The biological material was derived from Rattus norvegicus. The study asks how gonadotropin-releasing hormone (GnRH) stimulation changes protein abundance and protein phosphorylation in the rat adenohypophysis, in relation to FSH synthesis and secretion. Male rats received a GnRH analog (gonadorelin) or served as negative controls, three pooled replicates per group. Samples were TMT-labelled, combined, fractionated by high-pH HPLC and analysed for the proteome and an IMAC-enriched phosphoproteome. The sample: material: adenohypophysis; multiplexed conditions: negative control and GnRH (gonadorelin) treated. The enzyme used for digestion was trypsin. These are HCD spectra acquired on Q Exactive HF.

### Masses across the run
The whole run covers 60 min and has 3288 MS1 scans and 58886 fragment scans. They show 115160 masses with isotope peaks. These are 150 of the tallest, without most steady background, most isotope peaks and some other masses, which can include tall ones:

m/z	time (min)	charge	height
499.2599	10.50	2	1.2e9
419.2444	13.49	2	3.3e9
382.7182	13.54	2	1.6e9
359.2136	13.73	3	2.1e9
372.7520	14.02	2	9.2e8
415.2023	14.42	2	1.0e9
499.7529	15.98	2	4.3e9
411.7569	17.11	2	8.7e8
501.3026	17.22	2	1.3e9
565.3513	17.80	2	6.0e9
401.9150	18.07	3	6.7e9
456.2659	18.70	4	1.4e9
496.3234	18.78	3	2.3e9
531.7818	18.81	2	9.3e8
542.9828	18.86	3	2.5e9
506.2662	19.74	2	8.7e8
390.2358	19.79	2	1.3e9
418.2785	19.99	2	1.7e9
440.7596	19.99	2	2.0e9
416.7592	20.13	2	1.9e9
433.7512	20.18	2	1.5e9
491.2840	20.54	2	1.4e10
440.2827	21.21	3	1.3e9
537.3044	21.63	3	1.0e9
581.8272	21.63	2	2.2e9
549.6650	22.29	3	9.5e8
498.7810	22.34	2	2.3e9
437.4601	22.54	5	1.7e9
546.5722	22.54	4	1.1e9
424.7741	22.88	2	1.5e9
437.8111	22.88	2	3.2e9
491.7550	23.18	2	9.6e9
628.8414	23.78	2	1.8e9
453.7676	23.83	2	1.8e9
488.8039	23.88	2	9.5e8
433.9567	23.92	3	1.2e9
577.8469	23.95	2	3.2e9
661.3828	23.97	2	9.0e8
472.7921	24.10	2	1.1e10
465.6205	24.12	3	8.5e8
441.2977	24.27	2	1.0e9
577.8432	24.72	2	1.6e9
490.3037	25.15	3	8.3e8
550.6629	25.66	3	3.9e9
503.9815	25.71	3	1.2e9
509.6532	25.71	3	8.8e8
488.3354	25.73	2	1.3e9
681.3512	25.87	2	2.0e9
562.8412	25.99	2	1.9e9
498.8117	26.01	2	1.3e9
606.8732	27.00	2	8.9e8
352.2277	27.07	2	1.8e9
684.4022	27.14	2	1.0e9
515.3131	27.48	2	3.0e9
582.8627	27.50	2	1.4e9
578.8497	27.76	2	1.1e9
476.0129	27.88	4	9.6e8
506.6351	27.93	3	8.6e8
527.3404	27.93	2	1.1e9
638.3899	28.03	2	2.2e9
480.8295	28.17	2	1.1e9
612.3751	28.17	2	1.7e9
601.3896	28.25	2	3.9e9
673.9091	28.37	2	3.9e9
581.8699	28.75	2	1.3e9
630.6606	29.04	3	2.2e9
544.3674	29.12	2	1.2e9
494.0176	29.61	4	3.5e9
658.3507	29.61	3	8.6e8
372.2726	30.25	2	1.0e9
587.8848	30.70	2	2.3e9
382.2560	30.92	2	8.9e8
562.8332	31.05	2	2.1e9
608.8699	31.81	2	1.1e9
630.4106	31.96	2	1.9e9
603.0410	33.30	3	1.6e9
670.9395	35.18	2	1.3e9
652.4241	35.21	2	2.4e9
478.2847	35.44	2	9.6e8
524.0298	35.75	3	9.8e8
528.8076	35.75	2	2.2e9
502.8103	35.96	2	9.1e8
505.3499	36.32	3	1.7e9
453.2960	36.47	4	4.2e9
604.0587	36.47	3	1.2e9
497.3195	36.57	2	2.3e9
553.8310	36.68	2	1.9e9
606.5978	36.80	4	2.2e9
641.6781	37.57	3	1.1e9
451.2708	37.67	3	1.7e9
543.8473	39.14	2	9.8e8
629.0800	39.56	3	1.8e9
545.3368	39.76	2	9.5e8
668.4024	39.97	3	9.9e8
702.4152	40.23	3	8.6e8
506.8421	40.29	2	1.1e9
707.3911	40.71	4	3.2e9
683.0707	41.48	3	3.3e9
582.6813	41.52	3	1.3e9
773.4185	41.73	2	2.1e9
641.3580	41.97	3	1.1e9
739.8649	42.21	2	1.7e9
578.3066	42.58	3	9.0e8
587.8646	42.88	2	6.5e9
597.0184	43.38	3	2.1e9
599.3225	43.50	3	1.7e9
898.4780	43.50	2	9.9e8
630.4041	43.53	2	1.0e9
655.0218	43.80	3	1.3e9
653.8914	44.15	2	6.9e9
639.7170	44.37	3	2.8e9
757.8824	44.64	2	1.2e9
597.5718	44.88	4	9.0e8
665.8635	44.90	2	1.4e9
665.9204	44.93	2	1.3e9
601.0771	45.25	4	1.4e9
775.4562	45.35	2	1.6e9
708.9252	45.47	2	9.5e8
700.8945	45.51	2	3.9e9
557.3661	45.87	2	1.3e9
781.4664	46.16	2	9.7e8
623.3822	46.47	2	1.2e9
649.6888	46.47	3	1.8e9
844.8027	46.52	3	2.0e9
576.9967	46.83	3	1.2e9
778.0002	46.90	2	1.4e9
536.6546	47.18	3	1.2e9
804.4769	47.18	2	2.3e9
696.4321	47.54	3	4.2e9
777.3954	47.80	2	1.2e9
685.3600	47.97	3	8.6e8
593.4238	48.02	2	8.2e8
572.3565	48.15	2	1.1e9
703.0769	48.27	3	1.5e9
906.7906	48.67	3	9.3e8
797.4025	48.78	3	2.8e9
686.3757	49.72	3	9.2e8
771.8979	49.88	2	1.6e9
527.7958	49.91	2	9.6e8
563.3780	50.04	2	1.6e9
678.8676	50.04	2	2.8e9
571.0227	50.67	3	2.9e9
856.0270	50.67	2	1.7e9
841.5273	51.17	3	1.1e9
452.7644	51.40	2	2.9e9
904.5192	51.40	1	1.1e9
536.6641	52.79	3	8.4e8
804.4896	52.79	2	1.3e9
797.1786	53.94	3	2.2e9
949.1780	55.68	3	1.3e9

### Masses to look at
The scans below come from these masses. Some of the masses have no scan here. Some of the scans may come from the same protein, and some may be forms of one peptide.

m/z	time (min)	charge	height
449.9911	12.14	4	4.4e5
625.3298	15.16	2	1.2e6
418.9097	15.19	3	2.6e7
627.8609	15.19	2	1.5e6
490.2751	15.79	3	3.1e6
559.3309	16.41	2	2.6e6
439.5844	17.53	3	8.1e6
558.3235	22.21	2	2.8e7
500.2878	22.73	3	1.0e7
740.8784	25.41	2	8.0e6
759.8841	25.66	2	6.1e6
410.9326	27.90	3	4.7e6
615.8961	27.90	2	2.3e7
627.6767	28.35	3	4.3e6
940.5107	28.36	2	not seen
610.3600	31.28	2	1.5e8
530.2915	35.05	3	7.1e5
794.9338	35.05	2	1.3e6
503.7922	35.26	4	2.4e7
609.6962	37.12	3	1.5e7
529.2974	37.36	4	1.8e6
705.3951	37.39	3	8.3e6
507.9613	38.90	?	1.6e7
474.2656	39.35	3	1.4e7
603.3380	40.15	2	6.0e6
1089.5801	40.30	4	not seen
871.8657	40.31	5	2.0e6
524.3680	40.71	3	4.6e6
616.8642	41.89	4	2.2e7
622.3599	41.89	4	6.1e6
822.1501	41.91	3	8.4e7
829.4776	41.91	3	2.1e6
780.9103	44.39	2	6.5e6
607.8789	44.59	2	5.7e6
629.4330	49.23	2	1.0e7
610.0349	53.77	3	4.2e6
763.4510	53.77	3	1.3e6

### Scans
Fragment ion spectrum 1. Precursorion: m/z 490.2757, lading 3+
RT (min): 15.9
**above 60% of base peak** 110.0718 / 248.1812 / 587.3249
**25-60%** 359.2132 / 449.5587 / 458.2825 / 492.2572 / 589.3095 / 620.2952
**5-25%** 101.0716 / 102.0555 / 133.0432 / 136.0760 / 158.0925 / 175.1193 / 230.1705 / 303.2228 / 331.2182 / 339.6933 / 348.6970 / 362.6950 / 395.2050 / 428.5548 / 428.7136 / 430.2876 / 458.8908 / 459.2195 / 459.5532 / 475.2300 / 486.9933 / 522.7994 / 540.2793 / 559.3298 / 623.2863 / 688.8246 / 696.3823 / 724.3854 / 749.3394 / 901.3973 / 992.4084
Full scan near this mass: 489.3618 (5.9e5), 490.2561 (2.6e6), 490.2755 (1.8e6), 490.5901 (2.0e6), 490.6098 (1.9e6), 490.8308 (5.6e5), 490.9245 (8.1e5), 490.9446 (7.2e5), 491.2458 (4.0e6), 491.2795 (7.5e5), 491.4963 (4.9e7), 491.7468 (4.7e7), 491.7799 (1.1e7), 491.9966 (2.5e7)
Proposed peptide: [TMT6plex]-TLQNSPSLHSR, 0.90
Source protein: Peroxisomal membrane protein PEX16 (Pex16, A0A0G2JWT6)
Identified fragments: immonium Q = 101.0716 | immonium H = 110.0718 | y1-NH3 = 158.0925 | y1 = 175.1193 | tag ion = 230.1705 | a1 = 303.2228 | b1 = 331.2182 | y6-H2O^2 = 339.6933 | y6^2 = 348.6970 | y6 = 696.3823

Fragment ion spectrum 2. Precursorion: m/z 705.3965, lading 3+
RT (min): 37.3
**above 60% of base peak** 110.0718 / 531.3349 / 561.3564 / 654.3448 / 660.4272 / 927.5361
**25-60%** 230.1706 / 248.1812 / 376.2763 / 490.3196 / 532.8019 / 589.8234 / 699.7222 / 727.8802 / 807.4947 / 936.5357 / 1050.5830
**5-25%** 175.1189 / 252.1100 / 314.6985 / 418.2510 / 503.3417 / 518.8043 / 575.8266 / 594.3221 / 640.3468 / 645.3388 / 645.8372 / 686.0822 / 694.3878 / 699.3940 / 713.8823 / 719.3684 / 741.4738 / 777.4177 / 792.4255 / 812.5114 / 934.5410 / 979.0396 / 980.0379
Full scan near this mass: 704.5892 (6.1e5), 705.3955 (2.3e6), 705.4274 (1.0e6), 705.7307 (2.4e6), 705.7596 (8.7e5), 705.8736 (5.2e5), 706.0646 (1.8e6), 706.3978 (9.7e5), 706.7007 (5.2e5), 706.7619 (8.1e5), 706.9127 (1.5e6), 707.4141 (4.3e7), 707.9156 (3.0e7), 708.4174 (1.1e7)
Proposed peptide: [TMT6plex]-TSIPIADHNEFVANK[TMT6plex], 0.99
Source protein: AT hook containing transcription factor 1 (Ahctf1, A0A0G2K160)
Identified fragments: immonium H = 110.0718 | tag ion = 230.1706 | internal-HN = 252.1100 | y1 = 376.2763 | b2 = 418.2510 | y2 = 490.3196 | a3 = 503.3417 | b3 = 531.3349 | b8^2 = 532.8019 | y3 = 561.3564 | b9^2 = 589.8234 | y8^2 = 594.3221 | b10-H2O^2 = 645.3388 | b10-NH3^2 = 645.8372 | b10^2 = 654.3448 | y4 = 660.4272 | p-H2O^3 = 699.3940 | p-NH3^3 = 699.7222 | b11-NH3^2 = 719.3684 | b11^2 = 727.8802 | b5 = 741.4738 | b12^2 = 777.4177 | y12^2 = 792.4255 | y5 = 807.4947 | b6 = 812.5114 | b7 = 927.5361 | y6 = 936.5357 | y7 = 1050.5830

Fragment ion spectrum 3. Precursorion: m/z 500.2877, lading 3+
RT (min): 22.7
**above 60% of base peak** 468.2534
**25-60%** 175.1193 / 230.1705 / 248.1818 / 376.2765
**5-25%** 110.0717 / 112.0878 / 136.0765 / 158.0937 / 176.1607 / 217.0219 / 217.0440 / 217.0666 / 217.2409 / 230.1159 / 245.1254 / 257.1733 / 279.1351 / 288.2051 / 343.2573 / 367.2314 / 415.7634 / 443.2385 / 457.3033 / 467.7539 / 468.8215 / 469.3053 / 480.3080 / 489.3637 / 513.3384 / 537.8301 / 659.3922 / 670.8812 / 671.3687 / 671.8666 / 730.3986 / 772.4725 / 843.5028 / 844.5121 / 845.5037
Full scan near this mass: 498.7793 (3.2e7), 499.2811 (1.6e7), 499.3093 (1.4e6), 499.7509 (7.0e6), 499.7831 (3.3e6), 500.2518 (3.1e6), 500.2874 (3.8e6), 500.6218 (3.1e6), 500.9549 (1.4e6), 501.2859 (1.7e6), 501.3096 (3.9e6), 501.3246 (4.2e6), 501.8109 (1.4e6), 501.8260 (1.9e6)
Proposed peptide: [TMT6plex]-K[TMT6plex]ENLMYSR, 0.90
Source protein: G protein-regulated inducer of neurite outgrowth 1 (Gprin1, A0A8I6AJM0)
Identified fragments: immonium R-NH3 = 112.0878 | immonium Y = 136.0765 | y1-NH3 = 158.0937 | y1 = 175.1193 | tag ion = 230.1705 | y2-NH3 = 245.1254 | b3^2 = 415.7634 | b5^2 = 537.8301

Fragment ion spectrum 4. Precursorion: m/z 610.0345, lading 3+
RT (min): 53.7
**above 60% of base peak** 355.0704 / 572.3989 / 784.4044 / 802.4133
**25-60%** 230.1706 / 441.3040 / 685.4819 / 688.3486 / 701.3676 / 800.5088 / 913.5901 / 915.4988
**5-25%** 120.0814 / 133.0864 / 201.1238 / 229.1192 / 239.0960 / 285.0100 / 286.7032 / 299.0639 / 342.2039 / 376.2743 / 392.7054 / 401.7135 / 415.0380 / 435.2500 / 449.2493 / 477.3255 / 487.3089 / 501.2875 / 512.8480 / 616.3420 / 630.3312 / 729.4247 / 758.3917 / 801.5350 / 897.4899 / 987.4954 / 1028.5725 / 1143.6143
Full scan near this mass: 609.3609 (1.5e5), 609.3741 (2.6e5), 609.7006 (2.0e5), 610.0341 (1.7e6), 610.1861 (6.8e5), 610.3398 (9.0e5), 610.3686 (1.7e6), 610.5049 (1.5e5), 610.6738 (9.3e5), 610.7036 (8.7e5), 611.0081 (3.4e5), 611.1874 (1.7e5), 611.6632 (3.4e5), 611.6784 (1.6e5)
Proposed peptide: [TMT6plex]-GVDEATIIDILT[Dehydrated]K[TMT6plex], 0.80 / none of these, 0.20
Source protein: Annexin A1 (Anxa1, P07150), if the peptide is right
Identified fragments: internal-ID-CO = 201.1238 | internal-ID = 229.1192 | tag ion = 230.1706 | y3^2 = 286.7032 | internal-IID = 342.2039 | y1 = 376.2743 | y2-H2O = 441.3040 | b3 = 501.2875 | y3 = 572.3989 | b4 = 630.3312 | y4 = 685.4819 | b5 = 701.3676 | b6-H2O = 784.4044 | y5 = 800.5088 | b6 = 802.4133 | b7-H2O = 897.4899 | y6 = 913.5901 | b7 = 915.4988 | b8 = 1028.5725 | b9 = 1143.6143

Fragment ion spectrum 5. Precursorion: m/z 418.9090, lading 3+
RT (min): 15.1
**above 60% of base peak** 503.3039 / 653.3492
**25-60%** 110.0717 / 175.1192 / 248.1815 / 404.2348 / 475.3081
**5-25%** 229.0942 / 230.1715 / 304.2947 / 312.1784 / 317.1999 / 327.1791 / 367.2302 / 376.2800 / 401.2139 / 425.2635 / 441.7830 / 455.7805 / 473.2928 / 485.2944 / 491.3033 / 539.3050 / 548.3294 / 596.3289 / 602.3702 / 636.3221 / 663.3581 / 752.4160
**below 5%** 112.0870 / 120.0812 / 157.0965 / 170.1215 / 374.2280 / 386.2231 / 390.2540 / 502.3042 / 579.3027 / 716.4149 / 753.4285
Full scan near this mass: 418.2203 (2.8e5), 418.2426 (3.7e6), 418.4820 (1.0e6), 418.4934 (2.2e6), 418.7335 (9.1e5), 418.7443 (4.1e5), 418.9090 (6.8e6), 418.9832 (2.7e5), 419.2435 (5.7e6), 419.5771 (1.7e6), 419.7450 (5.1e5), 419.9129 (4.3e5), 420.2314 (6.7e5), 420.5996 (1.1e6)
Proposed peptide: [TMT6plex]-SSVVGGNLHR, 0.99
Source protein: Plakophilin-2 (Pkp2, F1M7L9)
Identified fragments: immonium H = 110.0717 | immonium R-NH3 = 112.0870 | internal-VG = 157.0965 | y1 = 175.1192 | internal-GGN = 229.0942 | tag ion = 230.1715 | y2 = 312.1784 | b1 = 317.1999 | y6^2 = 327.1791 | b2-H2O = 386.2231 | b2 = 404.2348 | y3 = 425.2635 | a3 = 475.3081 | b3-H2O = 485.2944 | b3 = 503.3039 | y4 = 539.3050 | y5-NH3 = 579.3027 | y5 = 596.3289 | b4 = 602.3702 | y6-NH3 = 636.3221 | y6 = 653.3492 | b6 = 716.4149 | y7 = 752.4160

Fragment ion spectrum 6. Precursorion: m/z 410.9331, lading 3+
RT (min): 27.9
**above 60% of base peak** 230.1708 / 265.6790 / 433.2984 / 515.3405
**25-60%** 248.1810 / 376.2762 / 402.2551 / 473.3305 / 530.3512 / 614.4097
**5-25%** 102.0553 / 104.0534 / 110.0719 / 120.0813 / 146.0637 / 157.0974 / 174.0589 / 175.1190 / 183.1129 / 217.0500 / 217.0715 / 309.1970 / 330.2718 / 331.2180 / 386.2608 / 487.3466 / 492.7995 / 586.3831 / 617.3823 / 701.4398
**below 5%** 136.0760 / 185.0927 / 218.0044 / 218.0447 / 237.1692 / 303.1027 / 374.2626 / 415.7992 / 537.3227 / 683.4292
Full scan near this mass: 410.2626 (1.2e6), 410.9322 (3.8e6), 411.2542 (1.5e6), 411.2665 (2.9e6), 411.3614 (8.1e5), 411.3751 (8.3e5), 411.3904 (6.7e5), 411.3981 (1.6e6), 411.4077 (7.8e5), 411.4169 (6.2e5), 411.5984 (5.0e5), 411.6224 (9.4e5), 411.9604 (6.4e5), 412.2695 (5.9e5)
Proposed peptide: [TMT6plex]-TALVSPGK[TMT6plex], 0.99
Source protein: G protein-regulated inducer of neurite outgrowth 1 (Gprin1, A0A8I6AJM0)
Identified fragments: internal-SP-CO = 157.0974 | internal-SP = 185.0927 | tag ion = 230.1708 | y3^2 = 265.6790 | y4^2 = 309.1970 | b1 = 331.2180 | a2 = 374.2626 | y1 = 376.2762 | b2 = 402.2551 | y2 = 433.2984 | a3 = 487.3466 | b3 = 515.3405 | y3 = 530.3512 | b4 = 614.4097 | y4 = 617.3823 | b5-H2O = 683.4292 | b5 = 701.4398

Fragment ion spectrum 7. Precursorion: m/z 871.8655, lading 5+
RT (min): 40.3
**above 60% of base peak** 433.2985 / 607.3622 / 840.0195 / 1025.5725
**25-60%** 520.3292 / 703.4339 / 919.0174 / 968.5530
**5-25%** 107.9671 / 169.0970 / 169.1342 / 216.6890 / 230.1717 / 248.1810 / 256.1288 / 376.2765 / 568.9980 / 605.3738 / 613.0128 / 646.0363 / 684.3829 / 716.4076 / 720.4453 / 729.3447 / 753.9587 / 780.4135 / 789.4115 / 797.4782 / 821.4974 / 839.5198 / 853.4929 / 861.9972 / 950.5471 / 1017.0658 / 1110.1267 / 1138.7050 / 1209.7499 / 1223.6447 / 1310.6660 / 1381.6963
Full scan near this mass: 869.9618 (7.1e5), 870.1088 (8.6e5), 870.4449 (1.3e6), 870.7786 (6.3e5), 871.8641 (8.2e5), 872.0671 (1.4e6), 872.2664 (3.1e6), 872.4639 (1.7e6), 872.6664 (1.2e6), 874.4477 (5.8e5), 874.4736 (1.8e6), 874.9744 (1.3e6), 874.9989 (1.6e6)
Proposed peptide: TK[TMT6plex]HVSSVAVAPVTSENVNPASSGITDPVASGDTETLSSGK[TMT6plex], 0.90
Source protein: G protein-regulated inducer of neurite outgrowth 1 (Gprin1, A0A8I6AJM0)
Identified fragments: tag ion = 230.1717 | y1 = 376.2765 | y2 = 433.2985 | y3 = 520.3292 | b10^2 = 605.3738 | y4 = 607.3622 | b16^3 = 613.0128 | b17^3 = 646.0363 | b12^2 = 703.4339 | b19^3 = 716.4076 | y5 = 720.4453 | b13^2 = 753.9587 | y14-H2O^2 = 780.4135 | y14^2 = 789.4115 | b14^2 = 797.4782 | y6 = 821.4974 | b15-NH3^2 = 853.4929 | b15^2 = 861.9972 | b16^2 = 919.0174 | y7 = 950.5471 | b17^2 = 968.5530 | b18-NH3^2 = 1017.0658 | b18^2 = 1025.5725 | b9 = 1138.7050 | b10 = 1209.7499 | y10 = 1223.6447 | y11 = 1310.6660 | y12 = 1381.6963

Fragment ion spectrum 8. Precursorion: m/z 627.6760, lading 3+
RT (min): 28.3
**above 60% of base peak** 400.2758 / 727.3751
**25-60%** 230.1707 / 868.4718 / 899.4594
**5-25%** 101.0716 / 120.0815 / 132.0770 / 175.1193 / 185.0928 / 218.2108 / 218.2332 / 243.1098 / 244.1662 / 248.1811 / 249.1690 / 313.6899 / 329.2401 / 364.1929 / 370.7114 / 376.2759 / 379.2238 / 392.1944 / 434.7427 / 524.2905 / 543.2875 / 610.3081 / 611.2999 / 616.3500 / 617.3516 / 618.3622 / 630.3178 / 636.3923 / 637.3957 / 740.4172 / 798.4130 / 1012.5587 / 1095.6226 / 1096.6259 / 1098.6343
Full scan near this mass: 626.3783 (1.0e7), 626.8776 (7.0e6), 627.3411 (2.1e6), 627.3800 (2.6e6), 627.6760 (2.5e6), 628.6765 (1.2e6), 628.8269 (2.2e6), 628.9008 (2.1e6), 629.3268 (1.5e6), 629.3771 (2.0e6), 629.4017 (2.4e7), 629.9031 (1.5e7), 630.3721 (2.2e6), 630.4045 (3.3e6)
Proposed peptide: [TMT6plex]-VAPENQLTAPSPSPSR at M+1, 0.99
Source protein: AT hook containing transcription factor 1 (Ahctf1, A0A0G2K160)
Identified fragments: immonium Q = 101.0716 | y1 = 175.1193 | internal-PS = 185.0928 | tag ion = 230.1707 | internal-NQ = 243.1098 | b1 = 329.2401 | y7^2 = 364.1929 | b2 = 400.2758 | y5 = 543.2875 | y6 = 630.3178 | y7 = 727.3751 | b5 = 740.4172 | y8 = 798.4130 | b6 = 868.4718 | y9 = 899.4594 | y10 = 1012.5587

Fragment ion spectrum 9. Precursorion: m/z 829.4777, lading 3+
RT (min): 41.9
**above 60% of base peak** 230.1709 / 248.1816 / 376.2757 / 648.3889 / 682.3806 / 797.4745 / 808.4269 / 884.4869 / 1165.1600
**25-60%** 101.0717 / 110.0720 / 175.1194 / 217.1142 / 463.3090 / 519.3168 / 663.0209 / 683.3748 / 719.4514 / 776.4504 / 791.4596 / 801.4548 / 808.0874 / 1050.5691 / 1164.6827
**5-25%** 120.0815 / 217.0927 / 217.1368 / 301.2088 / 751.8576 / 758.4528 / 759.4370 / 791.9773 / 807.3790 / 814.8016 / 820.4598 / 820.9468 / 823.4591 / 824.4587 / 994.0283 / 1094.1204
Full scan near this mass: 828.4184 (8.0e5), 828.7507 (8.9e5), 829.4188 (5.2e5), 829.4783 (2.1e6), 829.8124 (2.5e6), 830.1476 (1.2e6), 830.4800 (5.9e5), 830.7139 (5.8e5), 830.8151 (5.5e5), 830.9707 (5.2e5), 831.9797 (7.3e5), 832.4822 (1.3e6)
Proposed peptide: [TMT6plex]-AAYLQETGK[TMT6plex]PLDETLK[TMT6plex] with a sodium ion in place of a proton (+21.982 Da); the site is not settled, 0.40 / none of these, 0.60
Source protein: Annexin A1 (Anxa1, P07150), if the peptide is right
Identified fragments: immonium Q = 101.0717 | tag ion = 230.1709 | b1 = 301.2088 | y1 = 376.2757 | b4 = 648.3889 | y4 = 719.4514 | b5-H2O = 758.4528 | b10^2 = 759.4370 | b5 = 776.4504 | y10^2 = 791.4596 | p-H2O^3 = 823.4591 | b12^2 = 884.4869

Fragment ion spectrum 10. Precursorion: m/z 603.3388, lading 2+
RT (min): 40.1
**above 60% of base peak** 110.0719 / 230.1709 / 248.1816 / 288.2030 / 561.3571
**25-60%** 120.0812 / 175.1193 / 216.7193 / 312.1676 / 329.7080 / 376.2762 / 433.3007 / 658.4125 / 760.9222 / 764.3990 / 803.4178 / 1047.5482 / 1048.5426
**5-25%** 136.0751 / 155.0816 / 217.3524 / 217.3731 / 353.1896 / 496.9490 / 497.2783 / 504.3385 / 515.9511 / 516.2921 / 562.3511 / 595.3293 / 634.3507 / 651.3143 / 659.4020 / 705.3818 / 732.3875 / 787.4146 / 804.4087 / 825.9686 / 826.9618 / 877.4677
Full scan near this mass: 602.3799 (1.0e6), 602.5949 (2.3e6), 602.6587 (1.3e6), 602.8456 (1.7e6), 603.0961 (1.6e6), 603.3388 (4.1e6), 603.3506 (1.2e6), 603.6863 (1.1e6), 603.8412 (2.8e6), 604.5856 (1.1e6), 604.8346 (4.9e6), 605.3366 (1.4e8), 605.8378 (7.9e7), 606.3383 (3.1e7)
Proposed peptide: [TMT6plex]-FC[Carbamidomethyl]NLIGPR, 0.90
Source protein: Probable ATP-dependent RNA helicase DHX40 (Dhx40, Q5XI69)
Identified fragments: immonium F = 120.0812 | y1 = 175.1193 | tag ion = 230.1709 | y3-NH3 = 312.1676 | b3 = 651.3143 | b4 = 764.3990 | b5 = 877.4677

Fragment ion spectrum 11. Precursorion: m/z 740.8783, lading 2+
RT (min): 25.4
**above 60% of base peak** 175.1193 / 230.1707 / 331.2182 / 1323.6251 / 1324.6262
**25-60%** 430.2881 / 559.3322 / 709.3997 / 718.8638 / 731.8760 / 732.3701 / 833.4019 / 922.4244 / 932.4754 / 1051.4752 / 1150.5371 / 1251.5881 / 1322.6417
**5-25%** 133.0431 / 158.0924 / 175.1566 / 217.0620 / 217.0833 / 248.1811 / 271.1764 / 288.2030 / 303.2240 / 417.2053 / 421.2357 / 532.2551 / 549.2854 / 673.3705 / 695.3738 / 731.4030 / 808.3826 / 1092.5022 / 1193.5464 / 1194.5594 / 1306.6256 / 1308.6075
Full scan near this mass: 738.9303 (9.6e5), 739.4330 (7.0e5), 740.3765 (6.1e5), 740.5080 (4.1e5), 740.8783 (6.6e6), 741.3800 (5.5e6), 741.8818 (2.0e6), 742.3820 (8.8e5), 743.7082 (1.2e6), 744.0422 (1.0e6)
Proposed peptide: [TMT6plex]-TVENC[Carbamidomethyl]VC[Carbamidomethyl]TLR, 0.99
Source protein: Plakophilin 4 (Pkp4, F1M2K6)
Identified fragments: immonium C(cam) = 133.0431 | y1-NH3 = 158.0924 | y1 = 175.1193 | tag ion = 230.1707 | y2-NH3 = 271.1764 | y2 = 288.2030 | a1 = 303.2240 | b1 = 331.2182 | b2 = 430.2881 | y4-NH3 = 532.2551 | y4 = 549.2854 | b3 = 559.3322 | b4 = 673.3705 | p-H2O^2 = 731.8760 | p-NH3^2 = 732.3701 | y6 = 808.3826 | b5 = 833.4019 | y7 = 922.4244 | b6 = 932.4754 | y8 = 1051.4752 | b7 = 1092.5022 | y9 = 1150.5371 | b8 = 1193.5464 | b8 iso1 = 1194.5594 | b9 = 1306.6256

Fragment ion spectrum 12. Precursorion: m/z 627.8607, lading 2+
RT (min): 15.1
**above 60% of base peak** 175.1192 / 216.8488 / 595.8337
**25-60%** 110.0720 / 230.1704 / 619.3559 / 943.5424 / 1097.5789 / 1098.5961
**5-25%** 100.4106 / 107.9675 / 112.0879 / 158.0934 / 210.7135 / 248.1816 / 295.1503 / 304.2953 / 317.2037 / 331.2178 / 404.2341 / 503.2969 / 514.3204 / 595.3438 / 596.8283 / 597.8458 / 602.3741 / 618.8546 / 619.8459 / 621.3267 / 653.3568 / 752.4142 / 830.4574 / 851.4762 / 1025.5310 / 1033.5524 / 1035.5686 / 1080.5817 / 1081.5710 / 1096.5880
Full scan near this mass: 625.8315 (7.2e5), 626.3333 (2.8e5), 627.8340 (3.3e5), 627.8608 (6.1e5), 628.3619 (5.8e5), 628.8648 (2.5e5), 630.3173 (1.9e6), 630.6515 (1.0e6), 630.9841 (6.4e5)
The same neutral mass as scan 5, at another charge and at about the same time. The peaks in common include that scan's b1, b2, b3, b4, y1, y6 and y7.
Proposed peptide: [TMT6plex]-SSVVGGNLHR, 0.99
Source protein: Plakophilin-2 (Pkp2, F1M7L9)
Identified fragments: immonium H = 110.0720 | immonium R-NH3 = 112.0879 | y1-NH3 = 158.0934 | y1 = 175.1192 | tag ion = 230.1704 | y2-NH3 = 295.1503 | b1 = 317.2037 | b2 = 404.2341 | b3 = 503.2969 | b4 = 602.3741 | p-H2O^2 = 618.8546 | p-NH3^2 = 619.3559 | y6 = 653.3568 | y7 = 752.4142 | b7 = 830.4574 | y8 = 851.4762 | b8 = 943.5424 | b9 = 1080.5817

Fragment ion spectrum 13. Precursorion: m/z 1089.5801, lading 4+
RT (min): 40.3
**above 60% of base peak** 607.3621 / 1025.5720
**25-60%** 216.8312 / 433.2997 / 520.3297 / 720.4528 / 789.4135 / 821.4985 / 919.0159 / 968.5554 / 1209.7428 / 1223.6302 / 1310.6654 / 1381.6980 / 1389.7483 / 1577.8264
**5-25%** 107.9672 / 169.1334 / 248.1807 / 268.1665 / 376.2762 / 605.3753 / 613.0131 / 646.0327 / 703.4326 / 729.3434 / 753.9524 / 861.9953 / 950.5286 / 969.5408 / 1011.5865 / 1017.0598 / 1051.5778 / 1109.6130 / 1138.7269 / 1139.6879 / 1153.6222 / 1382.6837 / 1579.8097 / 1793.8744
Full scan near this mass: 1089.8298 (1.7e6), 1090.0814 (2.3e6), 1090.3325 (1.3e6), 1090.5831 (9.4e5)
Same neutral mass as scan 7, at another charge and at about the same time. Shared peaks include that scan's y4, y5, y6, y7, y10, y11, y12 and y14^2.
Proposed peptide: TK[TMT6plex]HVSSVAVAPVTSENVNPASSGITDPVASGDTETLSSGK[TMT6plex], 0.90
Source protein: G protein-regulated inducer of neurite outgrowth 1 (Gprin1, A0A8I6AJM0)
Identified fragments: internal-VAP = 268.1665 | y1 = 376.2762 | y2 = 433.2997 | y3 = 520.3297 | y4 = 607.3621 | b16^3 = 613.0131 | b17^3 = 646.0327 | b12^2 = 703.4326 | y5 = 720.4528 | b13^2 = 753.9524 | y14^2 = 789.4135 | y6 = 821.4985 | b15^2 = 861.9953 | b16^2 = 919.0159 | y7 = 950.5286 | b7 = 968.5554 | b18-NH3^2 = 1017.0598 | b18^2 = 1025.5720 | y8 = 1051.5778 | b20^2 = 1109.6130 | y10 = 1223.6302 | y11 = 1310.6654 | y12 = 1381.6980 | b26^2 = 1389.7483 | y14 = 1577.8264 | y16 = 1793.8744

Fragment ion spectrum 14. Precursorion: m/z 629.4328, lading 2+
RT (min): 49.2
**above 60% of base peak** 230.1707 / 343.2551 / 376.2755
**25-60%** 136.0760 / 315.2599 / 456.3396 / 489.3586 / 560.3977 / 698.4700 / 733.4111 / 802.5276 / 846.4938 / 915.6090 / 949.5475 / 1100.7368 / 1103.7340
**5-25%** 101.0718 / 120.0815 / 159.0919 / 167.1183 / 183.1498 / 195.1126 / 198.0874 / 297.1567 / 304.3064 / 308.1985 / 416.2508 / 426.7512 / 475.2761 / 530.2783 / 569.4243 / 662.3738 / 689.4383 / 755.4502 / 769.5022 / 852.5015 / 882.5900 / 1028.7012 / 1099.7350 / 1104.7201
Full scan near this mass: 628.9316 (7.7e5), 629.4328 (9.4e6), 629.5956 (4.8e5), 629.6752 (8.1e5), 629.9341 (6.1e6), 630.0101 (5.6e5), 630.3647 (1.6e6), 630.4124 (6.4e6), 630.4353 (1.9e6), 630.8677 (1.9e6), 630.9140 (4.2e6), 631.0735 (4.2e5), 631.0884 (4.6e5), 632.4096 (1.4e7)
Proposed peptide: [TMT6plex]-LILEALK[TMT6plex], 0.55 / [TMT6plex]-LLIEALK[TMT6plex], 0.15 / [TMT6plex]-LLIEAIK[TMT6plex], 0.15 / [TMT6plex]-LLLEALK[TMT6plex], 0.15
The I/L forms fit the peaks equally well.
Source protein: Probable ATP-dependent RNA helicase DHX40 (Dhx40, Q5XI69) (or a close relative)
Identified fragments (first sequence): tag ion = 230.1707 | a1 = 315.2599 | b1 = 343.2551 | y1 = 376.2755 | b2 = 456.3396 | y2 = 489.3586 | y3 = 560.3977 | b3 = 569.4243 | y4 = 689.4383 | b4 = 698.4700 | b5 = 769.5022 | y5 = 802.5276 | b6 = 882.5900 | y6 = 915.6090

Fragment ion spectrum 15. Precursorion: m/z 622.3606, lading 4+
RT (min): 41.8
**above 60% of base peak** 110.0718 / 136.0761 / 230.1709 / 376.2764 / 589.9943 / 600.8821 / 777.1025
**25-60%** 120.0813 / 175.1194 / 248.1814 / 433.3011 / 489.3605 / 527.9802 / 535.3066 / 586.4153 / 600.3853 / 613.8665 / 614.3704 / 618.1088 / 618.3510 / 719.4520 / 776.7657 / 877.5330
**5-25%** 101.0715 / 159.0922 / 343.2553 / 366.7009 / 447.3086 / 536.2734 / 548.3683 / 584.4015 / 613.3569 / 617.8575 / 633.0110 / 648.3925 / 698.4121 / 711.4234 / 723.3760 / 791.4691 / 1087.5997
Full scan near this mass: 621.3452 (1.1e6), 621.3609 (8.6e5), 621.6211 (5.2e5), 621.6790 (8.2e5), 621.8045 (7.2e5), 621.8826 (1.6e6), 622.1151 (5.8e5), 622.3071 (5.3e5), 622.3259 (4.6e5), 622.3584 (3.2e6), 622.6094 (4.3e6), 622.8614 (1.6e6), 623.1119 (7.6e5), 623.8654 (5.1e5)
Proposed peptide: [TMT6plex]-AAYLQETGK[TMT6plex]PLDETLK[TMT6plex] with a sodium ion in place of a proton (+21.982 Da); the site is not settled, 0.40 / none of these, 0.60
Source protein: Annexin A1 (Anxa1, P07150), if the peptide is right
Identified fragments: immonium Q = 101.0715 | immonium Y = 136.0761 | tag ion = 230.1709 | y1 = 376.2764 | y2 = 489.3605 | y10^3 = 527.9802 | b3 = 535.3066 | p-H2O^4 = 617.8575 | p-H2O^4 iso1 = 618.1088 | b4 = 648.3925 | y10^2 = 791.4691

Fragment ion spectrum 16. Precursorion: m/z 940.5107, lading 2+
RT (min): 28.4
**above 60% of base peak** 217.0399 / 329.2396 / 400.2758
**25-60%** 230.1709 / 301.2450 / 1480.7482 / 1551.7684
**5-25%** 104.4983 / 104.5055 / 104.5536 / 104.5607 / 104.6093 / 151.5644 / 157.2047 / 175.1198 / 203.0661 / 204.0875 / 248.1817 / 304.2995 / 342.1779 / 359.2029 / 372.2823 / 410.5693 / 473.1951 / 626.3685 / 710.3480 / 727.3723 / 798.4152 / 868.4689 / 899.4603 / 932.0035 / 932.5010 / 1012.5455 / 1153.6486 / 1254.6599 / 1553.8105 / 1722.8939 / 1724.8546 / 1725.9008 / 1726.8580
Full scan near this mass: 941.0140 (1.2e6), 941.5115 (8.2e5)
Proposed peptide: [TMT6plex]-VAPENQLTAPSPSPSR, 0.99
Source protein: AT hook containing transcription factor 1 (Ahctf1, A0A0G2K160)
Identified fragments: y1 = 175.1198 | tag ion = 230.1709 | a1 = 301.2450 | b1 = 329.2396 | y3-NH3 = 342.1779 | y3 = 359.2029 | a2 = 372.2823 | b2 = 400.2758 | b4 = 626.3685 | y7-NH3 = 710.3480 | y7 = 727.3723 | y8 = 798.4152 | b6 = 868.4689 | y9 = 899.4603 | p-NH3^2 = 932.0035 | p-NH3^2 iso1 = 932.5010 | y10 = 1012.5455 | b9 = 1153.6486 | y12 = 1254.6599 | y14 = 1480.7482 | y15 = 1551.7684

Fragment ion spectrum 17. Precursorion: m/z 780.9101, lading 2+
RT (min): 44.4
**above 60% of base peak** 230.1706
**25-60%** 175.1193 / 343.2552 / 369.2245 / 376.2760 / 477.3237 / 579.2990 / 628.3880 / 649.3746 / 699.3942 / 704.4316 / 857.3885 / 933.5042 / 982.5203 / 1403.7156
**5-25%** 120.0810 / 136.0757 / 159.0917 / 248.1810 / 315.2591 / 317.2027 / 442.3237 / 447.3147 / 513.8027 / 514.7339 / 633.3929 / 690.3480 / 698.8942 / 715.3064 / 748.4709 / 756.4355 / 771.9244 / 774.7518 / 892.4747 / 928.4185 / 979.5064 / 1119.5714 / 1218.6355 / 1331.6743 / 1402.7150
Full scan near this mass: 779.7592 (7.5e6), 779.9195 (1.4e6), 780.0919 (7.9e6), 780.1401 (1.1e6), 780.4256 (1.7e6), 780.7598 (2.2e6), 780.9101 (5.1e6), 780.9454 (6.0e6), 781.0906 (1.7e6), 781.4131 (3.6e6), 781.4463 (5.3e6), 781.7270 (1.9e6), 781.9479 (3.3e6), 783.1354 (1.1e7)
Proposed peptide: [TMT6plex]-SFDYDAWAK[TMT6plex], 0.99
Source protein: RNA polymerase II-associated protein 3 (Rpap3, Q68FQ7)
Identified fragments: immonium F = 120.0810 | immonium Y = 136.0757 | immonium W = 159.0917 | tag ion = 230.1706 | b1 = 317.2027 | y1 = 376.2760 | y2 = 447.3147 | b3 = 579.2990 | y3 = 633.3929 | y4 = 704.4316 | b5 = 857.3885 | b6 = 928.4185 | y6 = 982.5203

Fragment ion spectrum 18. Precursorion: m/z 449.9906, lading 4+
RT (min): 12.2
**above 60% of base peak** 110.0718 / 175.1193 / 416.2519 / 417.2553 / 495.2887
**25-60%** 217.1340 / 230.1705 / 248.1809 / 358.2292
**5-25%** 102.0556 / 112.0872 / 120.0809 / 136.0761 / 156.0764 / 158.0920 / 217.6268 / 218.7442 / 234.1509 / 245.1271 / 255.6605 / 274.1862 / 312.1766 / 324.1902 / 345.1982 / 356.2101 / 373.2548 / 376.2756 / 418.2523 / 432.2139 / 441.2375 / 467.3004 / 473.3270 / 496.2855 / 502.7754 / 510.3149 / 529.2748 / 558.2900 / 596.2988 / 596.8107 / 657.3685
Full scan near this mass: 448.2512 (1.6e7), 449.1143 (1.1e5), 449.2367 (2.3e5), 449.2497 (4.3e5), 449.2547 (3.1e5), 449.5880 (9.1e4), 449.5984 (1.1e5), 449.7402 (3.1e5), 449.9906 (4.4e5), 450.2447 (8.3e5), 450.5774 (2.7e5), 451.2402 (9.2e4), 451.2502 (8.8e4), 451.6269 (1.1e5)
Proposed peptide: [TMT6plex]-QHPFTGSTSNHVVR at M+1, 0.95 / [TMT6plex]-QHPFTGSTSN[Deamidated]HVVR, 0.05
The extra dalton could be deamidation or an isotope peak.
Source protein: Plakophilin 4 (Pkp4, F1M2K6)
Identified fragments (first sequence): immonium H = 110.0718 | immonium R-NH3 = 112.0872 | immonium F = 120.0809 | y1-NH3 = 158.0920 | y1 = 175.1193 | internal-PF-CO = 217.1340 | tag ion = 230.1705 | internal-PF = 245.1271 | y4^2 = 255.6605 | y2 = 274.1862 | b1 = 358.2292 | y3 = 373.2548 | y8-H2O^2 = 441.2375 | b2 = 495.2887 | y4 = 510.3149 | y10^2 = 529.2748

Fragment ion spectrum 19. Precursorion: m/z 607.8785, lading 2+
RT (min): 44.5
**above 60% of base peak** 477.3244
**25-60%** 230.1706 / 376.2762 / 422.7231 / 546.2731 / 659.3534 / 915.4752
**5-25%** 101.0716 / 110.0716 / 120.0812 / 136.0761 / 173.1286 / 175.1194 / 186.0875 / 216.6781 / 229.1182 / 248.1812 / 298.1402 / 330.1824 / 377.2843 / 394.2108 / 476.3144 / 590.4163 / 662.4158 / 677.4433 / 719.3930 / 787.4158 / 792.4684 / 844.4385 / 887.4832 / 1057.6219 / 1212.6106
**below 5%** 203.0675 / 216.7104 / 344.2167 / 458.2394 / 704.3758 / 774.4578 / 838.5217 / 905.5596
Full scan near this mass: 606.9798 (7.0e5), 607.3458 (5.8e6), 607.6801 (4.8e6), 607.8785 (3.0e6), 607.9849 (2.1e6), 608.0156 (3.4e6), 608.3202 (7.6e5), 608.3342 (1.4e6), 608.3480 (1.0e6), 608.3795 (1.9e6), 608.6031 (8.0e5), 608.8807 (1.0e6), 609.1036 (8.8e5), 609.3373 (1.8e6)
Proposed peptide: [TMT6plex]-FVVSPPALR, 0.90
Source protein: AT hook containing transcription factor 1 (Ahctf1, A0A0G2K160)
Identified fragments: immonium F = 120.0812 | y1 = 175.1194 | tag ion = 230.1706 | b2 = 476.3144 | b4 = 662.4158 | y8 = 838.5217
Likely interfering peptide: [TMT6plex]-NSDIQGALDSITK[TMT6plex] (3+), giving y1 = 376.2762 | y2 = 477.3244 | b3 = 546.2731 | b4 = 659.3534 | y4 = 677.4433 | b5 = 787.4158 | y5 = 792.4684 | b6 = 844.4385 | b7 = 915.4752

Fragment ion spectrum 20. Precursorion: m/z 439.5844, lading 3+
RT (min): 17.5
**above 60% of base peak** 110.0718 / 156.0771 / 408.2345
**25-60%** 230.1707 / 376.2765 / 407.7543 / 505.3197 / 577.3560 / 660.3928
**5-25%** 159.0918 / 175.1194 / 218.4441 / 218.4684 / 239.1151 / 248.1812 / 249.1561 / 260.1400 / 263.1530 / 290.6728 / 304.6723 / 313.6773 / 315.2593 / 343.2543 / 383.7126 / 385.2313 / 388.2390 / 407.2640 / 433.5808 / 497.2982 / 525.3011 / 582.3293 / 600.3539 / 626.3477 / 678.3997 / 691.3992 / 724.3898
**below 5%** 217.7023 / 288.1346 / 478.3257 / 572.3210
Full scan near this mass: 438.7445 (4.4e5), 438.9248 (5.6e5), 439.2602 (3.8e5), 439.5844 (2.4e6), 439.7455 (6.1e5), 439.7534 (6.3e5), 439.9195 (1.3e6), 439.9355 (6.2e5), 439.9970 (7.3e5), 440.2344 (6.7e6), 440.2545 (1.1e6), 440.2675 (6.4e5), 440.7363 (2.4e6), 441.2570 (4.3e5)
Proposed peptide: [TMT6plex]-GTHTWEK[TMT6plex], 0.99
Source protein: Ubiquinone biosynthesis O-methyltransferase, mitochondrial (Coq3, Q63159)
Identified fragments: immonium H = 110.0718 | immonium W = 159.0918 | tag ion = 230.1707 | b3^2 = 263.1530 | b4-H2O^2 = 304.6723 | b4^2 = 313.6773 | y1 = 376.2765 | b2 = 388.2390 | p-H2O^3 = 433.5808 | y2 = 505.3197 | b3 = 525.3011 | b4 = 626.3477 | y3 = 691.3992

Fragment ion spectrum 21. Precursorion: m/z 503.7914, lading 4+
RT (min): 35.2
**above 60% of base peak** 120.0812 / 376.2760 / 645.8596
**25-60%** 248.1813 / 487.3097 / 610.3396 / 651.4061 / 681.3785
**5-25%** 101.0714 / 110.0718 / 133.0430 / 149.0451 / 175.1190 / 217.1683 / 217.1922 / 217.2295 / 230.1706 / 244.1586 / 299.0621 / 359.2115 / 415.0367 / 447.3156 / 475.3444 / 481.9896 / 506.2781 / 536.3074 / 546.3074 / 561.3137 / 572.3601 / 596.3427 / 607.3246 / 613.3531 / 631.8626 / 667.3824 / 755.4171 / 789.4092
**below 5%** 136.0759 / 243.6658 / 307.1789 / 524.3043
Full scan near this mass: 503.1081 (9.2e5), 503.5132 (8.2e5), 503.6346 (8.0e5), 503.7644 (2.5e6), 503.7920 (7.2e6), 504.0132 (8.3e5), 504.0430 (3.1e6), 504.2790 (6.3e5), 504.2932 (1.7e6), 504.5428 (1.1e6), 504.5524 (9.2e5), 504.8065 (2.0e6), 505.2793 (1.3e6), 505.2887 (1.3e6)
Proposed peptide: unknown

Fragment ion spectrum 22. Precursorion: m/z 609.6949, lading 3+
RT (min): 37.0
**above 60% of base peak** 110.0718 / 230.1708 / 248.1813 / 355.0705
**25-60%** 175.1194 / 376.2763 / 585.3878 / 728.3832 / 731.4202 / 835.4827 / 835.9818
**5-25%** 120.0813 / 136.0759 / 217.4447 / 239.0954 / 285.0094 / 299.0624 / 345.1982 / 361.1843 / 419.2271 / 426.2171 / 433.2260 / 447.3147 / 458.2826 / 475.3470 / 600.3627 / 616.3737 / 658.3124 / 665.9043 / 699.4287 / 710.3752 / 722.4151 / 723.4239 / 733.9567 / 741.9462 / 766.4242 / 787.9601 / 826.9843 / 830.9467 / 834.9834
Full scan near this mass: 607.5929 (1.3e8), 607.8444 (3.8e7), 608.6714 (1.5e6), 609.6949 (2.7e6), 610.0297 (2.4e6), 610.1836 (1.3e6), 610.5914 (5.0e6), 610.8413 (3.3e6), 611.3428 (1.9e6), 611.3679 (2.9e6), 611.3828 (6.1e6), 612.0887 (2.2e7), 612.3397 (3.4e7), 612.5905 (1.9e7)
Proposed peptide: [TMT6plex]-DIAAVIK[TMT6plex]PAEGER, 0.90
Source protein: RNA polymerase II-associated protein 3 (Rpap3, Q68FQ7)
Identified fragments: y1 = 175.1194 | tag ion = 230.1708 | b1 = 345.1982 | y3 = 361.1843 | b2 = 458.2826 | b7^2 = 585.3878 | b4 = 600.3627 | y6 = 658.3124 | b5 = 699.4287 | b10^2 = 733.9567 | y12^2 = 741.9462 | b12^2 = 826.9843

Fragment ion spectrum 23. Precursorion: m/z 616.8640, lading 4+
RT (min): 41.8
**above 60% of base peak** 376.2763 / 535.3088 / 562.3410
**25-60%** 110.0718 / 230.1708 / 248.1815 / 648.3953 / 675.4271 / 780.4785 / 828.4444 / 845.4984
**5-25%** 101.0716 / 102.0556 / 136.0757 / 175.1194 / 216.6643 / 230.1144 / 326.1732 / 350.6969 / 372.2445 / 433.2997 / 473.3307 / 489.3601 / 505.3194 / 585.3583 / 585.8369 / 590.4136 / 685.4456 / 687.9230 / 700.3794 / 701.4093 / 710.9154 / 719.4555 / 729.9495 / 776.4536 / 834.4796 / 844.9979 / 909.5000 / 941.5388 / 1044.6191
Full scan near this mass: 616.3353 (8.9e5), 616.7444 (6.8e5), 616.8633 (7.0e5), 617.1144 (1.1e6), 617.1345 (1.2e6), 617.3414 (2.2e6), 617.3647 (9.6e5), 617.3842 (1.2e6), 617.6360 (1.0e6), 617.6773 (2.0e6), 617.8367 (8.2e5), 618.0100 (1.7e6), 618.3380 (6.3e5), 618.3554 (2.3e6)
Proposed peptide: [TMT6plex]-AAYLQETGK[TMT6plex]PLDETLK[TMT6plex], 0.99
Source protein: Annexin A1 (Anxa1, P07150)
Identified fragments: immonium Q = 101.0716 | immonium E = 102.0556 | immonium Y = 136.0757 | tag ion = 230.1708 | internal-PLD = 326.1732 | b2 = 372.2445 | y1 = 376.2763 | y2 = 489.3601 | b3 = 535.3088 | y3 = 590.4136 | b4 = 648.3953 | b9^2 = 710.9154 | y4 = 719.4555 | y9^2 = 729.9495 | b5 = 776.4536 | y10^2 = 780.4785 | y5 = 834.4796 | y11^2 = 844.9979 | y11^2 iso1 = 845.4984 | y7 = 1044.6191

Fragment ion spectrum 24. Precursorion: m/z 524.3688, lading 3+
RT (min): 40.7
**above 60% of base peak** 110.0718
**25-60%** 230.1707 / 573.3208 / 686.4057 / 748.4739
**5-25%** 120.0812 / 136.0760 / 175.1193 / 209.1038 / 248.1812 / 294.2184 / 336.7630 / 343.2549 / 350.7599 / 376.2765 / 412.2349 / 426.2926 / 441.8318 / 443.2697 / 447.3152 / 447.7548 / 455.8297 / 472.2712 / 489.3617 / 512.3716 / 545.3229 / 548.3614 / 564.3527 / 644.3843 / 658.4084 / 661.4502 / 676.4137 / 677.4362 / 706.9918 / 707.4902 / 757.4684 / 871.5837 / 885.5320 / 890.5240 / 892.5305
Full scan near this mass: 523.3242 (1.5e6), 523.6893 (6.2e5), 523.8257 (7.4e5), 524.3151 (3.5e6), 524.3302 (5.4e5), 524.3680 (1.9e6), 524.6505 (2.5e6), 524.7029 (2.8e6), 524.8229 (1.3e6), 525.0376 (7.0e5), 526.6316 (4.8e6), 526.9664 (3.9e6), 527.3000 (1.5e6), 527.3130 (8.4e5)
Proposed peptide: [TMT6plex]-K[TMT6plex]IPLITAK[TMT6plex], 0.99
Source protein: YEATS domain-containing protein 2 (Yeats2, A6JSC0)
Identified fragments: tag ion = 230.1707 | b1^2 = 294.2184 | b2^2 = 350.7599 | y1 = 376.2765 | y2 = 447.3152 | b4^2 = 455.8297 | b5^2 = 512.3716 | y3 = 548.3614 | y4 = 661.4502 | y6 = 871.5837
Likely interfering peptide: [TMT6plex]-AGNTIHAILLYR (3+), giving y1 = 175.1193 | b3 = 472.2712 | y4 = 564.3527 | b4 = 573.3208 | y5 = 677.4362 | b5 = 686.4057 | y6 = 748.4739 | y7 = 885.5320

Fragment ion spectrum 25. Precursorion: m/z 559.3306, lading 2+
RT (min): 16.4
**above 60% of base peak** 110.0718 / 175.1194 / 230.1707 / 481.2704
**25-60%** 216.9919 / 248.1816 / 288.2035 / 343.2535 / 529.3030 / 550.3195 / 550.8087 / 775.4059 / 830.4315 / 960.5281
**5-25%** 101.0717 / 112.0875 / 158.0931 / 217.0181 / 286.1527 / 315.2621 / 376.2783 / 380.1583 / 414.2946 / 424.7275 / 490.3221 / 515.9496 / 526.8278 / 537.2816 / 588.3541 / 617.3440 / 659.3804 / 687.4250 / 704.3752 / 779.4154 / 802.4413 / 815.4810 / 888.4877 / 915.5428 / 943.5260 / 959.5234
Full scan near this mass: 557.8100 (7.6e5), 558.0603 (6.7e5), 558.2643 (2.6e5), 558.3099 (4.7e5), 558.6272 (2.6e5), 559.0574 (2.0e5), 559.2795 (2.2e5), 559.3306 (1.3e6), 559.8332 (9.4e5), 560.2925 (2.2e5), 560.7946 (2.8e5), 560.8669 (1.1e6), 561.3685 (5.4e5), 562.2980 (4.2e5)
Proposed peptide: [TMT6plex]-IASSVQQR, 0.99
Source protein: WD repeat-containing protein 89 (Wdr89, Q5FVP5)
Identified fragments: immonium Q = 101.0717 | immonium R-NH3 = 112.0875 | y1-NH3 = 158.0931 | y1 = 175.1194 | tag ion = 230.1707 | y2-NH3 = 286.1527 | a1 = 315.2621 | b1 = 343.2535 | b2 = 414.2946 | p-H2O^2 = 550.3195 | p-NH3^2 = 550.8087 | b4 = 588.3541 | y5 = 617.3440 | b5 = 687.4250 | y6 = 704.3752 | y7 = 775.4059 | b6 = 815.4810 | a7 = 915.5428 | b7 = 943.5260

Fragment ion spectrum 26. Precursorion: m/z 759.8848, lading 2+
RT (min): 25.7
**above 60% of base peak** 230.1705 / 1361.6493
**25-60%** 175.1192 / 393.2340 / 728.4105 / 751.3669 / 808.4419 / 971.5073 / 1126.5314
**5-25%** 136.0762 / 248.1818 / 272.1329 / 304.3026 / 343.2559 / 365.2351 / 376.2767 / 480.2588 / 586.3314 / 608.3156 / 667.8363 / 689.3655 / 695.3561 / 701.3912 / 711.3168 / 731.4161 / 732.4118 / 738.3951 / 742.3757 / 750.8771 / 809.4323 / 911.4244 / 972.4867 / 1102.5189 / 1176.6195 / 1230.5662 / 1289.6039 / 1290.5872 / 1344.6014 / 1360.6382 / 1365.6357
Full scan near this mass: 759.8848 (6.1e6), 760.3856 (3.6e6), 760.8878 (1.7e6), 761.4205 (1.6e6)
Proposed peptide: [TMT6plex]-YSQSIYMQNR, 0.99
Source protein: Plakophilin-2 (Pkp2, F1M7L9)
Identified fragments: immonium Y = 136.0762 | y1 = 175.1192 | tag ion = 230.1705 | y2-NH3 = 272.1329 | a1 = 365.2351 | b1 = 393.2340 | b2 = 480.2588 | b3 = 608.3156 | b4 = 695.3561 | y5 = 711.3168 | p-H2O^2 = 750.8771 | p-NH3^2 = 751.3669 | b5 = 808.4419 | y7 = 911.4244 | b6 = 971.5073 | y9 = 1126.5314

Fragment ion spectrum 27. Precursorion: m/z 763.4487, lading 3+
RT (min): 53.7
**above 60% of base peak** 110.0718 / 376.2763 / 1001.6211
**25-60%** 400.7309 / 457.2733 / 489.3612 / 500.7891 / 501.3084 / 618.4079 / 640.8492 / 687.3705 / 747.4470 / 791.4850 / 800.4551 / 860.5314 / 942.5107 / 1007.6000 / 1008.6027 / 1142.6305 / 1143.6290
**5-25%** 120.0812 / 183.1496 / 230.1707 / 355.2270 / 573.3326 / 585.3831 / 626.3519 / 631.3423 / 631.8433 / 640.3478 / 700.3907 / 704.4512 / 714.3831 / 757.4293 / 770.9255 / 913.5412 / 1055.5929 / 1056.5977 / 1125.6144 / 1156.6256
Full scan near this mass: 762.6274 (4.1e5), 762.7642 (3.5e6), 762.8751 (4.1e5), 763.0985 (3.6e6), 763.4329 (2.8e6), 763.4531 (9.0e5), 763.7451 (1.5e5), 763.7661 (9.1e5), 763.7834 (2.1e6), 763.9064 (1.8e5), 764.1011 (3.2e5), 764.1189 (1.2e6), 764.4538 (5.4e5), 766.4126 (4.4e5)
Proposed peptide: [TMT6plex]-SPLC[Carbamidomethyl]LLSSSLPLSSQLK[TMT6plex], 0.99
Source protein: AT hook containing transcription factor 1 (Ahctf1, A0A0G2K160)
Identified fragments: tag ion = 230.1707 | y1 = 376.2763 | y2 = 489.3612 | internal-PLSSQL = 626.3519 | b4 = 687.3705 | y4 = 704.4512 | y5 = 791.4850 | b5 = 800.4551 | b6 = 913.5412 | y7 = 1001.6211 | b9-H2O = 1156.6256
Likely interfering peptide: [TMT6plex]-ELINNELSHFLEEIK[TMT6plex] (3+), giving b3 = 585.3831 | y3 = 618.4079 | y4 = 747.4470 | y5 = 860.5314 | b6 = 942.5107 | y6 = 1007.6000 | b7 = 1055.5929 | b8 = 1142.6305

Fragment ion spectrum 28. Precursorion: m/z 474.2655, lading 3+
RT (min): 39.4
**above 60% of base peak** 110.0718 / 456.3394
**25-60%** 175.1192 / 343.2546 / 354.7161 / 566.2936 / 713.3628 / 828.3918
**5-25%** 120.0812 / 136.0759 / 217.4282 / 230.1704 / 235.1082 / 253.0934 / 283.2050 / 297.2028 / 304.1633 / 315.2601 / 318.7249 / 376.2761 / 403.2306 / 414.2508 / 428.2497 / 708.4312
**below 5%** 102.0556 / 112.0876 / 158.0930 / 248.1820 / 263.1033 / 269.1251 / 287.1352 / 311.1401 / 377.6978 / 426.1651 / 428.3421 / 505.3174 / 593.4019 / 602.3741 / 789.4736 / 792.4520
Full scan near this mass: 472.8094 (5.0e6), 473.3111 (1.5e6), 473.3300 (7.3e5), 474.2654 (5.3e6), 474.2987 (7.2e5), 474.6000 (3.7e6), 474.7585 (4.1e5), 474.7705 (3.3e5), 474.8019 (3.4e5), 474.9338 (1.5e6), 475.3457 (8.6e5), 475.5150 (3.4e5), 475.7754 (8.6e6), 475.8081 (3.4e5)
Proposed peptide: [TMT6plex]-ILHDFYVER, 0.99
Source protein: RNA polymerase II-associated protein 3 (Rpap3, Q68FQ7)
Identified fragments: immonium E = 102.0556 | immonium H = 110.0718 | immonium R-NH3 = 112.0876 | immonium F = 120.0812 | immonium Y = 136.0759 | y1-NH3 = 158.0930 | y1 = 175.1192 | tag ion = 230.1704 | internal-DF-CO = 235.1082 | internal-HD = 253.0934 | internal-DF = 263.1033 | y2-NH3 = 287.1352 | b3^2 = 297.2028 | y2 = 304.1633 | internal-FY = 311.1401 | a1 = 315.2601 | b1 = 343.2546 | b4^2 = 354.7161 | y3 = 403.2306 | internal-DFY = 426.1651 | b5^2 = 428.2497 | a2 = 428.3421 | b2 = 456.3394 | y4 = 566.2936 | b3 = 593.4019 | b4 = 708.4312 | y5 = 713.3628 | y6 = 828.3918

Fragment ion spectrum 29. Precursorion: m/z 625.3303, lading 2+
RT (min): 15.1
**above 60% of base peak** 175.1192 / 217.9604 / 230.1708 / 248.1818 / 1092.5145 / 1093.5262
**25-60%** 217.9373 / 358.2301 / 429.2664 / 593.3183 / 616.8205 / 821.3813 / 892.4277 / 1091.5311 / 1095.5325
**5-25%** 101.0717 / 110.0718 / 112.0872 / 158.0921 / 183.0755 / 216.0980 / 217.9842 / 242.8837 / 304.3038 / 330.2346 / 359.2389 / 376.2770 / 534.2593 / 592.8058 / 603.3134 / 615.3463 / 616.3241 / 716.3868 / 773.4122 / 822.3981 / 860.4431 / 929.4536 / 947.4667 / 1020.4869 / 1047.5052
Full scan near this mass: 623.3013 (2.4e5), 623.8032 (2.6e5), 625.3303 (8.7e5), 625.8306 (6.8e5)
Proposed peptide: [TMT6plex]-QAWTGSSQR, 0.99
Source protein: Voltage-dependent L-type calcium channel subunit beta-3 (Cacnb3, P54287)
Identified fragments: immonium Q = 101.0717 | immonium R-NH3 = 112.0872 | y1-NH3 = 158.0921 | y1 = 175.1192 | tag ion = 230.1708 | a1 = 330.2346 | b1 = 358.2301 | b2 = 429.2664 | y5 = 534.2593 | b3 = 615.3463 | p-H2O^2 = 616.3241 | p-NH3^2 = 616.8205 | b4 = 716.3868 | b5 = 773.4122 | y7 = 821.3813 | b6 = 860.4431 | y8 = 892.4277 | b7-H2O = 929.4536 | b7 = 947.4667

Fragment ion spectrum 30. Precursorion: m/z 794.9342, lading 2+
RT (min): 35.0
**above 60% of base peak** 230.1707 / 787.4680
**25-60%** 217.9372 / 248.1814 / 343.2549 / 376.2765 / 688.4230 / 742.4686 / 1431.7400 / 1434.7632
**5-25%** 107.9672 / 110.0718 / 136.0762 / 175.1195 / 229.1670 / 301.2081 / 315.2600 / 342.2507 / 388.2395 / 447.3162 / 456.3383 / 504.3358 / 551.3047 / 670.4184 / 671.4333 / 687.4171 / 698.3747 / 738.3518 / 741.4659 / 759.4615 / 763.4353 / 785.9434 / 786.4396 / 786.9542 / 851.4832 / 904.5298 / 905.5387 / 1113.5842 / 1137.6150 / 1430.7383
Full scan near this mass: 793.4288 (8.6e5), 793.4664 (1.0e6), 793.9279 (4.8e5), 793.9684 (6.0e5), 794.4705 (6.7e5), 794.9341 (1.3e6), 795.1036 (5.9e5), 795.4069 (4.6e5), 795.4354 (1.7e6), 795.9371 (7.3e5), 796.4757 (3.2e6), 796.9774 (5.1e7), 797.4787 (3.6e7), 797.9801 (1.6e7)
Proposed peptide: [TMT6plex]-ASYFQC[Carbamidomethyl]VQK[TMT6plex], 0.99
Source protein: G1/S-specific cyclin-D3 (Ccnd3, M0R5N2)
Identified fragments: immonium Y = 136.0762 | tag ion = 230.1707 | b1 = 301.2081 | y1 = 376.2765 | b2 = 388.2395 | y2 = 504.3358 | b3 = 551.3047 | b4 = 698.3747 | y4 = 763.4353

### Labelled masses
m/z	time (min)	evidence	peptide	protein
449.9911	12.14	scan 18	[TMT6plex]-QHPFTGSTSNHVVR at M+1	Pkp4
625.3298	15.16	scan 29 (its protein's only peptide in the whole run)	[TMT6plex]-QAWTGSSQR	Cacnb3 (rests on one peptide)
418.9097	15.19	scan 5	[TMT6plex]-SSVVGGNLHR	Pkp2
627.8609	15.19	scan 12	[TMT6plex]-SSVVGGNLHR	Pkp2
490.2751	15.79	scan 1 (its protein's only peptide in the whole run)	[TMT6plex]-TLQNSPSLHSR	Pex16 (rests on one peptide)
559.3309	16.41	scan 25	[TMT6plex]-IASSVQQR	Wdr89
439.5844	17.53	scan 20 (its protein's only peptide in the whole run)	[TMT6plex]-GTHTWEK[TMT6plex]	Coq3 (rests on one peptide)
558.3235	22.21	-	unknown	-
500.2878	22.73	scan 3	[TMT6plex]-K[TMT6plex]ENLMYSR	Gprin1
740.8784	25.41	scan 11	[TMT6plex]-TVENC[Carbamidomethyl]VC[Carbamidomethyl]TLR	Pkp4
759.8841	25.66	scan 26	[TMT6plex]-YSQSIYMQNR	Pkp2
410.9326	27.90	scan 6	[TMT6plex]-TALVSPGK[TMT6plex]	Gprin1
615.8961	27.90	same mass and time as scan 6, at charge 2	[TMT6plex]-TALVSPGK[TMT6plex]	Gprin1
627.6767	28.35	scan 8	[TMT6plex]-VAPENQLTAPSPSPSR at M+1	Ahctf1
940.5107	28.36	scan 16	[TMT6plex]-VAPENQLTAPSPSPSR	Ahctf1
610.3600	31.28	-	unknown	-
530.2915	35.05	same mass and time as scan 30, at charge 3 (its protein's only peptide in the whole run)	[TMT6plex]-ASYFQC[Carbamidomethyl]VQK[TMT6plex]	Ccnd3 (rests on one peptide)
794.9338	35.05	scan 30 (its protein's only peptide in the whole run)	[TMT6plex]-ASYFQC[Carbamidomethyl]VQK[TMT6plex]	Ccnd3 (rests on one peptide)
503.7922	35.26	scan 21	unknown	-
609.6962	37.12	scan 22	[TMT6plex]-DIAAVIK[TMT6plex]PAEGER	Rpap3
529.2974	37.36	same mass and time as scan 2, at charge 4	[TMT6plex]-TSIPIADHNEFVANK[TMT6plex]	Ahctf1
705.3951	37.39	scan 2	[TMT6plex]-TSIPIADHNEFVANK[TMT6plex]	Ahctf1
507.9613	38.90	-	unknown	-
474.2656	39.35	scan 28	[TMT6plex]-ILHDFYVER	Rpap3
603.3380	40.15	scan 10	[TMT6plex]-FC[Carbamidomethyl]NLIGPR	Dhx40
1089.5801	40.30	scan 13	TK[TMT6plex]HVSSVAVAPVTSENVNPASSGITDPVASGDTETLSSGK[TMT6plex]	Gprin1
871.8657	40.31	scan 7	TK[TMT6plex]HVSSVAVAPVTSENVNPASSGITDPVASGDTETLSSGK[TMT6plex]	Gprin1
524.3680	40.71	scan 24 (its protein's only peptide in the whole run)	[TMT6plex]-K[TMT6plex]IPLITAK[TMT6plex]	Yeats2 (rests on one peptide)
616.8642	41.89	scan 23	[TMT6plex]-AAYLQETGK[TMT6plex]PLDETLK[TMT6plex]	Anxa1
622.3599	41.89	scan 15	[TMT6plex]-AAYLQETGK[TMT6plex]PLDETLK[TMT6plex] and a sodium ion in place of a proton (+21.982 Da), position not fixed by the fragments (only a guess)	Anxa1, if the peptide is right
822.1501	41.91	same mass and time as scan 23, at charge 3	[TMT6plex]-AAYLQETGK[TMT6plex]PLDETLK[TMT6plex]	Anxa1
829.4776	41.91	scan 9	[TMT6plex]-AAYLQETGK[TMT6plex]PLDETLK[TMT6plex] and a sodium ion in place of a proton (+21.982 Da), position not fixed by the fragments (only a guess)	Anxa1, if the peptide is right
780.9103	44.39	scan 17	[TMT6plex]-SFDYDAWAK[TMT6plex]	Rpap3
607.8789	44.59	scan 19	[TMT6plex]-FVVSPPALR	Ahctf1
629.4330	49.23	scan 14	[TMT6plex]-LILEALK[TMT6plex] (I or L uncertain)	Dhx40 (or a close relative)
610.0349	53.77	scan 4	[TMT6plex]-GVDEATIIDILT[Dehydrated]K[TMT6plex] (uncertain)	Anxa1, if the peptide is right
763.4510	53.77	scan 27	[TMT6plex]-SPLC[Carbamidomethyl]LLSSSLPLSSQLK[TMT6plex]	Ahctf1

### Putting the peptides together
- Scans 2, 8, 16, 19 and 27: 4 peptides of AT hook containing transcription factor 1 (Ahctf1, A0A0G2K160). These scans cover residues 1214-1230, 1514-1528, 1854-1869 and 2198-2206 of its 2312 residues.
- Scans 3, 6, 7 and 13: 3 peptides of G protein-regulated inducer of neurite outgrowth 1 (Gprin1, A0A8I6AJM0). These scans cover residues 200-207, 249-288 and 502-509 of its 914 residues.
- Scans 5, 12 and 26: 2 peptides of Plakophilin-2 (Pkp2, F1M7L9). These scans cover residues 70-79 and 559-568 of its 814 residues.
- Scans 10 and 14: 2 peptides of Probable ATP-dependent RNA helicase DHX40 (Dhx40, Q5XI69). These scans cover residues 241-248 and 459-465 of its 779 residues. 1 of the peptides could also come from a close relative.
- Scans 11 and 18: 2 peptides of Plakophilin 4 (Pkp4, F1M2K6). These scans cover residues 132-145 and 693-702 of its 1146 residues.
- Scans 17, 22 and 28: 3 peptides of RNA polymerase II-associated protein 3 (Rpap3, Q68FQ7). These scans cover residues 87-95, 258-270 and 590-598 of its 659 residues.